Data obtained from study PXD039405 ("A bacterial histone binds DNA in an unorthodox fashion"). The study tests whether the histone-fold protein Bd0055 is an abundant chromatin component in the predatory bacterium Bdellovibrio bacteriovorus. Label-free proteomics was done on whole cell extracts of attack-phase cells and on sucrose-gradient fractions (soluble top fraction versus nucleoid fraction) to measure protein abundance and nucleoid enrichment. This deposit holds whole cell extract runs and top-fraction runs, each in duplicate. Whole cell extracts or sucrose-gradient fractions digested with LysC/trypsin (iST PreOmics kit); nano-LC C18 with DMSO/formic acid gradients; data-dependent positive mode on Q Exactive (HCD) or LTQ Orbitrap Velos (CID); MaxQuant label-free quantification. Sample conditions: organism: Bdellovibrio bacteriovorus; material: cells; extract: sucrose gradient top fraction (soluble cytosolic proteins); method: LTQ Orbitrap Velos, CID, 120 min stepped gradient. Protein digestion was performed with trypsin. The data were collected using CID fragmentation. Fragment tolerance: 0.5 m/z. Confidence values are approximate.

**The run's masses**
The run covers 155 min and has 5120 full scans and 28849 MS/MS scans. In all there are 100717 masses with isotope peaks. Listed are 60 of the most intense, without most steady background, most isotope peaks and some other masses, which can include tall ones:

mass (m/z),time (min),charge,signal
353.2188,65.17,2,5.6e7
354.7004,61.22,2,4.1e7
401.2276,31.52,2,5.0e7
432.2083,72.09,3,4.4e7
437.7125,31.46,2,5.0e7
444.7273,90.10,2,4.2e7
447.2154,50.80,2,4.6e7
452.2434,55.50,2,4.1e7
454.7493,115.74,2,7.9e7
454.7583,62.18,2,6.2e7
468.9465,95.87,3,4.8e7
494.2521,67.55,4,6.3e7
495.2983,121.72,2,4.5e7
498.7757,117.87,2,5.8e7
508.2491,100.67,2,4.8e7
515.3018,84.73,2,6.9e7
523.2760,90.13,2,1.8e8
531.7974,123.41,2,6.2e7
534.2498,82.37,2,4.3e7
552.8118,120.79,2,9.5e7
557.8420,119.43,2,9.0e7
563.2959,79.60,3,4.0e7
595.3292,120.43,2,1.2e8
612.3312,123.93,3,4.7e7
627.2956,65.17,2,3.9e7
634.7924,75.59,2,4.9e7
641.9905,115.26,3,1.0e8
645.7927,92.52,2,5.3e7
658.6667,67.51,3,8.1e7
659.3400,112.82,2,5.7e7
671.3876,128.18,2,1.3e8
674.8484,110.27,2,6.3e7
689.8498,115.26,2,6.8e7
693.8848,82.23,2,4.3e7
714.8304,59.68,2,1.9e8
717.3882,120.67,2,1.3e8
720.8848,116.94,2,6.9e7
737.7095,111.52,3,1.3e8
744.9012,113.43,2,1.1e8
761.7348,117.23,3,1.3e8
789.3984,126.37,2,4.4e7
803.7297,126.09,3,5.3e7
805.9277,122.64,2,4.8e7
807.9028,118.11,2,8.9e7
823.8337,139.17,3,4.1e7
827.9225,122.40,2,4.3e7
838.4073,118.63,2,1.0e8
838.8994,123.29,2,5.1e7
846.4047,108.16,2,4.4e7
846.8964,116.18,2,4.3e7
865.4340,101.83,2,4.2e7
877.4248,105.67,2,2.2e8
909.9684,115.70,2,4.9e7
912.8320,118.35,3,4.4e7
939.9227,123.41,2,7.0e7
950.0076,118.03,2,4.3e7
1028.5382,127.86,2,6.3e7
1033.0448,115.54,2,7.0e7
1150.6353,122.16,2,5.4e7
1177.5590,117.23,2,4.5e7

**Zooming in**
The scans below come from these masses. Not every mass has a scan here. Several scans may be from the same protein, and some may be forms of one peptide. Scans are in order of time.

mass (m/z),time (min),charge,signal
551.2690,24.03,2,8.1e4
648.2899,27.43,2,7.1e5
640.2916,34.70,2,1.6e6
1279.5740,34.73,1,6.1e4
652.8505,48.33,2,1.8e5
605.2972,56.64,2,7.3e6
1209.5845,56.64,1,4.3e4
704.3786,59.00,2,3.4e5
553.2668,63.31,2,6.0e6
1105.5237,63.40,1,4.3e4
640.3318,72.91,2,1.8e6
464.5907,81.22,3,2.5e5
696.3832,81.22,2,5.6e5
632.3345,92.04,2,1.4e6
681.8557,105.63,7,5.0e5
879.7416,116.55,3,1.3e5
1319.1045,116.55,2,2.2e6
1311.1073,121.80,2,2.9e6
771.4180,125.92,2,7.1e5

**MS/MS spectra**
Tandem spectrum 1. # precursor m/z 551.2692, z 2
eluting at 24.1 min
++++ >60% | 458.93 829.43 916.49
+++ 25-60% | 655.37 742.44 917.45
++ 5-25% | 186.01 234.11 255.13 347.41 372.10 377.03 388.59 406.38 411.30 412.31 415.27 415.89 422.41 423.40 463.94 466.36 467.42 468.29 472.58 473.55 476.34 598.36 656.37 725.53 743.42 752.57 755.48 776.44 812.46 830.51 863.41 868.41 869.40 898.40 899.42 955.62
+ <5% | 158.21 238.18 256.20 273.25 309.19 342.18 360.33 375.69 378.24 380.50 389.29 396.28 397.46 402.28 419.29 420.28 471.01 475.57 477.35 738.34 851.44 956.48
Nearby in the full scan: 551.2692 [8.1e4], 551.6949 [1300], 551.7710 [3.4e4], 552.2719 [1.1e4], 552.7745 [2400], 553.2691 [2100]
Identified fragments:
mz,ion
234.11,y2 +SK
347.41,y3 +I
598.36,y5 +NH
655.37,y6 +G
742.44,y7 +S
829.43,y8 +S
415.27,y8++
916.49,y9 +S
458.93,y9++
186.01,b2 +NA
273.25,b3 +S
868.41,b9
466.36,y4-H2O
812.46,y8-NH3
406.38,y8-H2O++
898.40,y9-H2O
255.13,b3-H2O
342.18,b4-H2O
738.34,b8-NH3
851.44,b9-NH3
656.37,y6 isotope
743.42,y7 isotope
830.51,y8 isotope
869.40,b9 isotope
917.45,y9 isotope
Likeliest peptide: NASSSGNHISK
Probability correct: 99%
Source protein: Uncharacterized protein (Bd0161, Q6MRC7)

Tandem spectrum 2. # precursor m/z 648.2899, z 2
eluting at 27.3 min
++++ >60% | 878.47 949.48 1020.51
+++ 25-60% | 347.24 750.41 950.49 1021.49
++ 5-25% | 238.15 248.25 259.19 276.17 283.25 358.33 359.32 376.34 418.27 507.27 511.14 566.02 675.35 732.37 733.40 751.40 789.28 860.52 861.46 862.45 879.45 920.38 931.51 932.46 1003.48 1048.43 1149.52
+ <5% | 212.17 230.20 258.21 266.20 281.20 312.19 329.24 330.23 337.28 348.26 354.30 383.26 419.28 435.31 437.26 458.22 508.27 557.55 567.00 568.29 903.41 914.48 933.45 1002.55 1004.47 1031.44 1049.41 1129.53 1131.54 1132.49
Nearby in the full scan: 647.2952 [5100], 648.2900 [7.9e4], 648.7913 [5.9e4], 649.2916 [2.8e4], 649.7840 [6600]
Identified fragments:
mz,ion
248.25,y2 +TK
376.34,y3 +Q
507.27,y4 +M
750.41,y6 +EN
878.47,y7 +Q
949.48,y8 +A
1020.51,y9 +A
276.17,b2 +M(+15.99)Q
347.24,b3 +A
418.27,b4 +A
675.35,b6 +QE
789.28,b7 +N
920.38,b8 +M
1048.43,b9 +Q
1149.52,b10 +T
230.20,y2-H2O
358.33,y3-H2O
359.32,y3-NH3
732.37,y6-H2O
733.40,y6-NH3
860.52,y7-H2O
861.46,y7-NH3
931.51,y8-H2O
932.46,y8-NH3
1002.55,y9-H2O
1003.48,y9-NH3
566.02,y10-H2O++
258.21,b2-H2O
259.19,b2-NH3
329.24,b3-H2O
903.41,b8-NH3
1031.44,b9-NH3
419.28,b4 isotope
508.27,y4 isotope
751.40,y6 isotope
862.45,y7-NH3 isotope
879.45,y7 isotope
933.45,y8-NH3 isotope
950.49,y8 isotope
1004.47,y9-NH3 isotope
1021.49,y9 isotope
1049.41,b9 isotope
Likeliest peptide: M(+15.99)QAAQENMQTK
Probability correct: 99%
Source protein: Uncharacterized protein (Bd0161, Q6MRC7)

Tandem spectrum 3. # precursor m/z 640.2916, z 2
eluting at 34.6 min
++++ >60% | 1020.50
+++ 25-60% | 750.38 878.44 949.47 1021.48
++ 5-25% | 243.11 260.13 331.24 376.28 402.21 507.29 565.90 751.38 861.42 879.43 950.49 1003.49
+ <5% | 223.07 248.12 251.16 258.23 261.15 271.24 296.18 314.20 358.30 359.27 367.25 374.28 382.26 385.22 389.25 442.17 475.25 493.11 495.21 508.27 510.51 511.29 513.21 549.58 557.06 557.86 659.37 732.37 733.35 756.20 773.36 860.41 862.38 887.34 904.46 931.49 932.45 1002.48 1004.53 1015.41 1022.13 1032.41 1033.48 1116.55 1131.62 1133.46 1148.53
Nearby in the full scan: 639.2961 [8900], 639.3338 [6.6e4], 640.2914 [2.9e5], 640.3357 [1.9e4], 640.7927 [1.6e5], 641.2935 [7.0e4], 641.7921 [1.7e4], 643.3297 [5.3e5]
Relative to scan 2, the neutral mass is about 16.00 Da lighter. Shared peaks include that scan's y2, y3, y4, y6, y7, y8 and y9. Moved by the same mass: that scan's b2 to 260.13, b3 to 331.24, b4 to 402.21, b6 to 659.37, b7 to 773.36.
Identified fragments:
mz,ion
248.12,y2 +TK
376.28,y3 +Q
507.29,y4 +M
750.38,y6 +EN
878.44,y7 +Q
949.47,y8 +A
475.25,y8++
1020.50,y9 +A
1148.53,y10 +Q
260.13,b2 +MQ
331.24,b3 +A
402.21,b4 +A
659.37,b6 +QE
773.36,b7 +N
904.46,b8 +M
1032.41,b9 +Q
1133.46,b10 +T
358.30,y3-H2O
359.27,y3-NH3
732.37,y6-H2O
860.41,y7-H2O
861.42,y7-NH3
931.49,y8-H2O
932.45,y8-NH3
1002.48,y9-H2O
1003.49,y9-NH3
1131.62,y10-NH3
565.90,y10-H2O++
243.11,b2-NH3
314.20,b3-NH3
385.22,b4-NH3
513.21,b5-NH3
887.34,b8-NH3
1015.41,b9-NH3
1116.55,b10-NH3
374.28,a4
508.27,y4 isotope
751.38,y6 isotope
862.38,y7-NH3 isotope
879.43,y7 isotope
950.49,y8 isotope
1021.48,y9 isotope
1033.48,b9 isotope
Likeliest peptide: MQAAQENMQTK
Probability correct: 99%
Source protein: Uncharacterized protein (Bd0161, Q6MRC7)

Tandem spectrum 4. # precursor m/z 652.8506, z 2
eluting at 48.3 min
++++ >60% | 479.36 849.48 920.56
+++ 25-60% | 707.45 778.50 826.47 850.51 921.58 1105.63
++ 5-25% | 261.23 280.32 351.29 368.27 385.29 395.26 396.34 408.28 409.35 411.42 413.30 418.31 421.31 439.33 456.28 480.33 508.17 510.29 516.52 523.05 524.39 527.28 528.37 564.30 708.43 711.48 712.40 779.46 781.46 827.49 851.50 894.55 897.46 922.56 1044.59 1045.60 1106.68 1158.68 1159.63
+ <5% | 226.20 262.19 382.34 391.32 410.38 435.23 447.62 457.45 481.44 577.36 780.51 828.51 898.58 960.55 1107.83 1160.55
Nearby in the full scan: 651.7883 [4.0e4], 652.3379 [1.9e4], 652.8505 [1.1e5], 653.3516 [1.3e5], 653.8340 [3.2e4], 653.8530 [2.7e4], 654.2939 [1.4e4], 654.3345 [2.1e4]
Identified fragments:
mz,ion
261.23,y2 +NK
408.28,y3 +F
479.36,y4 +A
707.45,y6 +LD
778.50,y7 +A
849.48,y8 +A
920.56,y9 +A
1105.63,y10 +K(+57.02)
385.29,b3 +AQK(+57.02)
456.28,b4 +A
527.28,b5 +A
711.48,b7 +AL
826.47,b8 +D
897.46,b9 +A
1044.59,b10 +F
523.05,b10++
1158.68,b11 +N
391.32,y3-NH3
577.36,y5-NH3
368.27,b3-NH3
439.33,b4-NH3
510.29,b5-NH3
457.45,b4 isotope
480.33,y4 isotope
528.37,b5 isotope
708.43,y6 isotope
712.40,b7 isotope
779.46,y7 isotope
827.49,b8 isotope
850.51,y8 isotope
898.58,b9 isotope
921.58,y9 isotope
1045.60,b10 isotope
1106.68,y10 isotope
Likeliest peptide: AQK(+57.02)AAALDAFNK
Probability correct: 75%
Also possible: something else (25%)
Source protein: Uncharacterized protein (Bd0161, Q6MRC7), if the peptide is right

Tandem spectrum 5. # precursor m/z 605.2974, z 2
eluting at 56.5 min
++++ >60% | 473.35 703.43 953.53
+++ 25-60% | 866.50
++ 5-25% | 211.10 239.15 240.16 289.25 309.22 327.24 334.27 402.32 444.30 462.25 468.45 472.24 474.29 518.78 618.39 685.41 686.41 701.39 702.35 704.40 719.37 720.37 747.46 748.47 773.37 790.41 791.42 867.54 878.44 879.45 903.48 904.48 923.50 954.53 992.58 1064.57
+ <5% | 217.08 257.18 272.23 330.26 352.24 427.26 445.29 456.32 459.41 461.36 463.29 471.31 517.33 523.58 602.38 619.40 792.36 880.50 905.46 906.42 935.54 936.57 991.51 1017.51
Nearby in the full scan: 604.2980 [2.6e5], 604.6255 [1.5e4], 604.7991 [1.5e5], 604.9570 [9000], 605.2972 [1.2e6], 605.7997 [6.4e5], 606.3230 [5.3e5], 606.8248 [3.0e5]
Identified fragments:
mz,ion
289.25,y2 +NR
402.32,y3 +L
473.35,y4 +A
602.38,y5 +E
703.43,y6 +T
352.24,y6++
866.50,y7 +Y
953.53,y8 +S
257.18,b2 +QQ
272.23,y2-NH3
456.32,y4-NH3
685.41,y6-H2O
686.41,y6-NH3
935.54,y8-H2O
468.45,y8-H2O++
1064.57,y9-NH3
239.15,b2-H2O
327.24,b3-NH3
719.37,b6-H2O
790.41,b7-H2O
791.42,b7-NH3
903.48,b8-H2O
904.48,b8-NH3
1017.51,b9-H2O
474.29,y4 isotope
704.40,y6 isotope
792.36,b7-NH3 isotope
867.54,y7 isotope
905.46,b8-NH3 isotope
954.53,y8 isotope
Likeliest peptide: QQSYTEALNR
Probability correct: 99%
Source protein: Uncharacterized protein (Bd0161, Q6MRC7)

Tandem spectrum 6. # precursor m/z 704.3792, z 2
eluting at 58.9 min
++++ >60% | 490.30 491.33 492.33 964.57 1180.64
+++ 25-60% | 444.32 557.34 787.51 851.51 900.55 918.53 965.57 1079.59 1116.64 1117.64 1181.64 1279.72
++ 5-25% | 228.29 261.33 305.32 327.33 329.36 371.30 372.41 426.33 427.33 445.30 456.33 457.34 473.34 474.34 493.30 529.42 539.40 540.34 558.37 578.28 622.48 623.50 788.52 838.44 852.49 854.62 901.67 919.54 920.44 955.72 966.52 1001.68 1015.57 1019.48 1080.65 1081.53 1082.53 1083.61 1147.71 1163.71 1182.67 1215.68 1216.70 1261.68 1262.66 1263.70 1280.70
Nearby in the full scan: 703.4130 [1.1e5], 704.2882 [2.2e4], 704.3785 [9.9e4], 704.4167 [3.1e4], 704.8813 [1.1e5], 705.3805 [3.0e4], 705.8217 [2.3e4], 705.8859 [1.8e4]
Identified fragments:
mz,ion
261.33,y2 +NK
490.30,y4 +TQ
851.51,y7 +M(+15.99)TL
964.57,y8 +L
1079.59,y9 +D
1180.64,y10 +T
1279.72,y11 +V
228.29,b2 +KV
329.36,b3 +T
444.32,b4 +D
557.34,b5 +L
918.53,b8 +M(+15.99)TL
1019.48,b9 +T
1147.71,b10 +Q
1261.68,b11 +N
371.30,y3-H2O
1262.66,y11-NH3
426.33,b4-H2O
539.40,b5-H2O
540.34,b5-NH3
787.51,b7-H2O
900.55,b8-H2O
1001.68,b9-H2O
529.42,a5
445.30,b4 isotope
788.52,b7-H2O isotope
852.49,y7 isotope
901.67,b8-H2O isotope
919.54,b8 isotope
965.57,y8 isotope
1080.65,y9 isotope
1181.64,y10 isotope
1263.70,y11-NH3 isotope
1280.70,y11 isotope
Likeliest peptide: KVTDLM(+15.99)TLTQNK
Probability correct: 99%
Source protein: Uncharacterized protein (Bd0161, Q6MRC7)

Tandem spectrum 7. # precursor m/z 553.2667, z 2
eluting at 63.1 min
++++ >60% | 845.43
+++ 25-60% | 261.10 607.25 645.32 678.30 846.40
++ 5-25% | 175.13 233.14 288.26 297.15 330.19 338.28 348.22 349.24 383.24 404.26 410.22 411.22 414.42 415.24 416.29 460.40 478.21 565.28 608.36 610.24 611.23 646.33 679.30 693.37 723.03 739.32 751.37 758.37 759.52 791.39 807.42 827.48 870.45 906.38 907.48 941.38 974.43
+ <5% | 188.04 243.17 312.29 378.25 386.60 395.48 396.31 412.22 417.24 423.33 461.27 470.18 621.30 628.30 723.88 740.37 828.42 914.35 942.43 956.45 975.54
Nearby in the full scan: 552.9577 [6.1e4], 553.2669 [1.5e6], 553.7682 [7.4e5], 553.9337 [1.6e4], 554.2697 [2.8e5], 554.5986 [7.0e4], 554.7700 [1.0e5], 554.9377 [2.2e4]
Identified fragments:
mz,ion
175.13,y1 +R
288.26,y2 +I
416.29,y3 +Q
645.32,y5 +ND
758.37,y6 +I
845.43,y7 +S
423.33,y7++
974.43,y8 +E
261.10,b2 +ME
348.22,b3 +S
628.30,y5-NH3
827.48,y7-H2O
414.42,y7-H2O++
956.45,y8-H2O
243.17,b2-H2O
330.19,b3-H2O
914.35,b8-NH3
233.14,a2
417.24,y3 isotope
646.33,y5 isotope
759.52,y6 isotope
846.40,y7 isotope
975.54,y8 isotope
Likeliest peptide: MESINDQIR
Probability correct: 98%
Source protein: Uncharacterized protein (Bd0161, Q6MRC7)

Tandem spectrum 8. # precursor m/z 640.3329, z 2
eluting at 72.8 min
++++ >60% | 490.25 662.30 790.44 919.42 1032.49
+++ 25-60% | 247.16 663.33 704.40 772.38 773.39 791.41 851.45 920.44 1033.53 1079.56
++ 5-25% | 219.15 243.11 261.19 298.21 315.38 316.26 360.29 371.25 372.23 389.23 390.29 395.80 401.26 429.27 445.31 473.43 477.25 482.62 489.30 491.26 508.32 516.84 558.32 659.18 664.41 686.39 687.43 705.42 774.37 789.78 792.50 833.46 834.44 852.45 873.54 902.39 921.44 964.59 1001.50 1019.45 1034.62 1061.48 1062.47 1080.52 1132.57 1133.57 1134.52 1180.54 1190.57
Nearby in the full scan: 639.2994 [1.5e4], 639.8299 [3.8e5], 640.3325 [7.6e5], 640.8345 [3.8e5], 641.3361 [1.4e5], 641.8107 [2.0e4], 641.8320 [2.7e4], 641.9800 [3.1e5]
Compared with scan 6, the neutral mass is about 128.09 Da lighter. Recurring here: that scan's y2, y4, y7, y8, y9 and y10. Moved by the same mass: scan 6's b4 to 316.26 (b3 here), b5 to 429.27 (b4 here), b8 to 790.44 (b7 here), b10 to 1019.45 (b9 here), b11 to 1133.57 (b10 here).
Identified fragments:
mz,ion
261.19,y2 +NK
389.23,y3 +Q
490.25,y4 +T
704.40,y6 +TL
851.45,y7 +M(+15.99)
964.59,y8 +L
1079.56,y9 +D
1180.54,y10 +T
316.26,b3 +VTD
429.27,b4 +L
790.44,b7 +M(+15.99)TL
1019.45,b9 +TQ
1133.57,b10 +N
243.11,y2-H2O
371.25,y3-H2O
686.39,y6-H2O
833.46,y7-H2O
298.21,b3-H2O
558.32,b5-H2O
659.18,b6-H2O
772.38,b7-H2O
873.54,b8-H2O
1001.50,b9-H2O
401.26,a4
491.26,y4 isotope
705.42,y6 isotope
791.41,b7 isotope
852.45,y7 isotope
1080.52,y9 isotope
1134.52,b10 isotope
Likeliest peptide: VTDLM(+15.99)TLTQNK
Probability correct: 99%
Source protein: Uncharacterized protein (Bd0161, Q6MRC7)

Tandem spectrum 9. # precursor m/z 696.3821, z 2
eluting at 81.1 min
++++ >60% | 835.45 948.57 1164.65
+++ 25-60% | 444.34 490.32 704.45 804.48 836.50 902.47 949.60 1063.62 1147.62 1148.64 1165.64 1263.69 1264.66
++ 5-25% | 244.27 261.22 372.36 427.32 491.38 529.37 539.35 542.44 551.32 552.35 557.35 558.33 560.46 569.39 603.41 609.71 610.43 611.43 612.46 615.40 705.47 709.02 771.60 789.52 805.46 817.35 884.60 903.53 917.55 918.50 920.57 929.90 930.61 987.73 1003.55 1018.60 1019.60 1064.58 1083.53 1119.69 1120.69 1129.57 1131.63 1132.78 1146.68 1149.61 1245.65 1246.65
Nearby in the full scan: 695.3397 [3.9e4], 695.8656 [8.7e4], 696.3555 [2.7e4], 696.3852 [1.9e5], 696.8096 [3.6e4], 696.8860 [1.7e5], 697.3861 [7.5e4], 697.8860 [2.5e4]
Compared with scan 6, the neutral mass is about 15.99 Da lighter. Recurring here: that scan's b4, b5, y2 and y4. Moved by the same mass: that scan's b8 to 902.47, b9 to 1003.55, b10 to 1131.63, b11 to 1245.65, y7 to 835.45.
Identified fragments:
mz,ion
261.22,y2 +NK
490.32,y4 +TQ
603.41,y5 +L
704.45,y6 +T
835.45,y7 +M
948.57,y8 +L
1063.62,y9 +D
1164.65,y10 +T
1263.69,y11 +V
444.34,b4
557.35,b5 +L
789.52,b7 +MT
902.47,b8 +L
1003.55,b9 +T
1131.63,b10 +Q
1245.65,b11 +N
1146.68,y10-H2O
1147.62,y10-NH3
1246.65,y11-NH3
427.32,b4-NH3
539.35,b5-H2O
884.60,b8-H2O
529.37,a5
491.38,y4 isotope
558.33,b5 isotope
705.47,y6 isotope
836.50,y7 isotope
903.53,b8 isotope
949.60,y8 isotope
1064.58,y9 isotope
1132.78,b10 isotope
1148.64,y10-NH3 isotope
1165.64,y10 isotope
1264.66,y11 isotope
Likeliest peptide: KVTDLMTLTQNK
Probability correct: 99%
Source protein: Uncharacterized protein (Bd0161, Q6MRC7)

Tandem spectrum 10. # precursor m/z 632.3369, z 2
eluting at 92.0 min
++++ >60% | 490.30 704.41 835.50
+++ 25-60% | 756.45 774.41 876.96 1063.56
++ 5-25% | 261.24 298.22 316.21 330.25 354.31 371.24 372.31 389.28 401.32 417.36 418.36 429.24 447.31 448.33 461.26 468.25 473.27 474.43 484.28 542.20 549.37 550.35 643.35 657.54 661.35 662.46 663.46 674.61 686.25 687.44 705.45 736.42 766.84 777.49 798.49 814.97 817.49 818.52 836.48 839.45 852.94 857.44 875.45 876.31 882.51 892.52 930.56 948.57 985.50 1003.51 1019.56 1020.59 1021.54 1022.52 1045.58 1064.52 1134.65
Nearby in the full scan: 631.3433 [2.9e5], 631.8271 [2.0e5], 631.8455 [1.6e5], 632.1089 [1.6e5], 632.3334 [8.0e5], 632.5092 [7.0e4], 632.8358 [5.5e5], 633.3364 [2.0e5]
Compared with scan 8, the neutral mass is about 15.99 Da lighter. Recurring here: scan 8's b3, b4, y2, y3, y4 and y6. Moved by the same mass: that scan's b7 to 774.41, b9 to 1003.51, y7 to 835.50, y8 to 948.57, y9 to 1063.56.
Identified fragments:
mz,ion
261.24,y2 +NK
389.28,y3 +Q
490.30,y4 +T
704.41,y6 +TL
835.50,y7 +M
948.57,y8 +L
1063.56,y9 +D
316.21,b3 +VTD
429.24,b4 +L
661.35,b6 +MT
774.41,b7 +L
875.45,b8 +T
1003.51,b9 +Q
371.24,y3-H2O
372.31,y3-NH3
473.27,y4-NH3
817.49,y7-H2O
930.56,y8-H2O
1045.58,y9-H2O
298.22,b3-H2O
542.20,b5-H2O
643.35,b6-H2O
756.45,b7-H2O
857.44,b8-H2O
985.50,b9-H2O
401.32,a4
705.45,y6 isotope
836.48,y7 isotope
1064.52,y9 isotope
Likeliest peptide: VTDLMTLTQNK
Probability correct: 99%
Source protein: Uncharacterized protein (Bd0161, Q6MRC7)

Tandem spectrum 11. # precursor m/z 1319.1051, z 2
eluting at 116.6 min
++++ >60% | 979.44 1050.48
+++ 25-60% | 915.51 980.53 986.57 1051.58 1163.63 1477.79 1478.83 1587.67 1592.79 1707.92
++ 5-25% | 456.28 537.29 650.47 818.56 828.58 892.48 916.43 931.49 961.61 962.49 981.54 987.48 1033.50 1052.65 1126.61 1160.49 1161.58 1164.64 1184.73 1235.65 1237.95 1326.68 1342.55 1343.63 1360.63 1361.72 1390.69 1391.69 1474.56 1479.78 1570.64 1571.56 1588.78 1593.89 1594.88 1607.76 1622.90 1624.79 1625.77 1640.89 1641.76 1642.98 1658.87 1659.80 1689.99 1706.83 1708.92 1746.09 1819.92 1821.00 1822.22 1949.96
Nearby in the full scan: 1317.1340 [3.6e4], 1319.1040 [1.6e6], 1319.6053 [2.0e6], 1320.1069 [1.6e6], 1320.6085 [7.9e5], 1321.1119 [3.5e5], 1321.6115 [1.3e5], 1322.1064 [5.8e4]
Identified fragments:
mz,ion
537.29,y4
650.47,y5 +L
892.48,y7 +NQ
979.44,y8 +S
1050.48,y9 +A
1163.63,y10 +L
1390.69,y12 +LN
1477.79,y13 +S
1592.79,y14 +D
1706.83,y15 +N
1819.92,y16 +L
1126.61,y20++
931.49,b9
1160.49,b11 +ND
1360.63,b13 +SL
1474.56,b14 +N
1587.67,b15 +L
1658.87,b16 +A
1033.50,y9-NH3
456.28,b5-NH3
1342.55,b13-H2O
1570.64,b15-NH3
980.53,y8 isotope
1051.58,y9 isotope
1161.58,b11 isotope
1164.64,y10 isotope
1361.72,b13 isotope
1391.69,y12 isotope
1478.83,y13 isotope
1571.56,b15-NH3 isotope
1588.78,b15 isotope
1593.89,y14 isotope
1659.80,b16 isotope
1707.92,y15 isotope
1821.00,y16 isotope
Likeliest peptide: NAEASTDELNDSLNLASNQLDQM(+15.99)K
Probability correct: 99%
Source protein: Uncharacterized protein (Bd0161, Q6MRC7)

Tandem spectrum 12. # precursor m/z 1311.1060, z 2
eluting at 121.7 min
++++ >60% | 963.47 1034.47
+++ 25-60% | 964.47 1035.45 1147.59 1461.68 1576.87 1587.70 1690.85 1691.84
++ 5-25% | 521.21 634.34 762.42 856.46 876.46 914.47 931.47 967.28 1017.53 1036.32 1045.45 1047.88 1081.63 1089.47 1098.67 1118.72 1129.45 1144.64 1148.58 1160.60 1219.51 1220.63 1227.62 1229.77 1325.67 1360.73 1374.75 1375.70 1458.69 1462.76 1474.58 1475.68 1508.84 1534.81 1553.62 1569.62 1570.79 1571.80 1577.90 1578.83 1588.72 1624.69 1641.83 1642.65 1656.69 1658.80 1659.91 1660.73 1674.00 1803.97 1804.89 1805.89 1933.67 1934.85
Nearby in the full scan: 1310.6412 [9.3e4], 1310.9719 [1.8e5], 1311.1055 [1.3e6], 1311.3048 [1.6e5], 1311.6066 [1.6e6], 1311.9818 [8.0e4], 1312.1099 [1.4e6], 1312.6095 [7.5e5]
Compared with scan 11, the neutral mass is about 16.00 Da lighter. The peaks in common include scan 11's b9, b11, b13, b14, b15 and b16. Moved by the same mass: scan 11's y4 to 521.21, y5 to 634.34, y7 to 876.46, y8 to 963.47, y9 to 1034.47.
Identified fragments:
mz,ion
521.21,y4
634.34,y5 +L
762.42,y6 +Q
876.46,y7 +N
963.47,y8 +S
1034.47,y9 +A
1147.59,y10 +L
1374.75,y12 +LN
1461.68,y13 +S
1576.87,y14 +D
1690.85,y15 +N
1803.97,y16 +L
967.28,y17++ +E
1118.72,y20++ +STD
931.47,b9
1045.45,b10 +N
1160.60,b11 +D
1360.73,b13 +SL
1474.58,b14 +N
1587.70,b15 +L
1658.80,b16 +A
1129.45,y10-H2O
914.47,b9-NH3
1570.79,b15-NH3
1641.83,b16-NH3
1219.51,a12
1017.53,y9-NH3 or a10
964.47,y8 isotope
1035.45,y9 isotope
1148.58,y10 isotope
1375.70,y12 isotope
1462.76,y13 isotope
1475.68,b14 isotope
1571.80,b15-NH3 isotope
1577.90,y14 isotope
1588.72,b15 isotope
1691.84,y15 isotope
1804.89,y16 isotope
Likeliest peptide: NAEASTDELNDSLNLASNQLDQMK
Probability correct: 99%
Source protein: Uncharacterized protein (Bd0161, Q6MRC7)

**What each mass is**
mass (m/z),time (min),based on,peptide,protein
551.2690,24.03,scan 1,NASSSGNHISK,Uncharacterized protein (Q6MRC7)
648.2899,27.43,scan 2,M(+15.99)QAAQENMQTK,Uncharacterized protein (Q6MRC7)
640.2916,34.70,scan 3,MQAAQENMQTK,Uncharacterized protein (Q6MRC7)
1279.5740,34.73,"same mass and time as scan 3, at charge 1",MQAAQENMQTK,Uncharacterized protein (Q6MRC7)
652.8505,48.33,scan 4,AQK(+57.02)AAALDAFNK (uncertain),"Uncharacterized protein (Q6MRC7), if the peptide is right"
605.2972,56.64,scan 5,QQSYTEALNR,Uncharacterized protein (Q6MRC7)
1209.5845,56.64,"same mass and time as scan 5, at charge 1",QQSYTEALNR,Uncharacterized protein (Q6MRC7)
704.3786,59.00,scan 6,KVTDLM(+15.99)TLTQNK,Uncharacterized protein (Q6MRC7)
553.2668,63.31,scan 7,MESINDQIR,Uncharacterized protein (Q6MRC7)
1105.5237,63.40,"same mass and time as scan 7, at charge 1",MESINDQIR,Uncharacterized protein (Q6MRC7)
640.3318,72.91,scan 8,VTDLM(+15.99)TLTQNK,Uncharacterized protein (Q6MRC7)
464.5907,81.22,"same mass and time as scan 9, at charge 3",KVTDLMTLTQNK,Uncharacterized protein (Q6MRC7)
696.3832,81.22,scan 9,KVTDLMTLTQNK,Uncharacterized protein (Q6MRC7)
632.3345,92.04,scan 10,VTDLMTLTQNK,Uncharacterized protein (Q6MRC7)
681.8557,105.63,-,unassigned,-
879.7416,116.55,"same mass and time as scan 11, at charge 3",NAEASTDELNDSLNLASNQLDQM(+15.99)K,Uncharacterized protein (Q6MRC7)
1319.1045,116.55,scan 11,NAEASTDELNDSLNLASNQLDQM(+15.99)K,Uncharacterized protein (Q6MRC7)
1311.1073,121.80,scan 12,NAEASTDELNDSLNLASNQLDQMK,Uncharacterized protein (Q6MRC7)
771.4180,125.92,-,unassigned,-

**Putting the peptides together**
- Scans 1, 2, 3, 5, 6, 7, 8, 9, 10, 11 and 12: 7 peptides of Uncharacterized protein (Bd0161, Q6MRC7). These scans cover residues 283-293, 327-359, 372-394 and 402-411 of its 485 residues. Scan 4 may belong here too.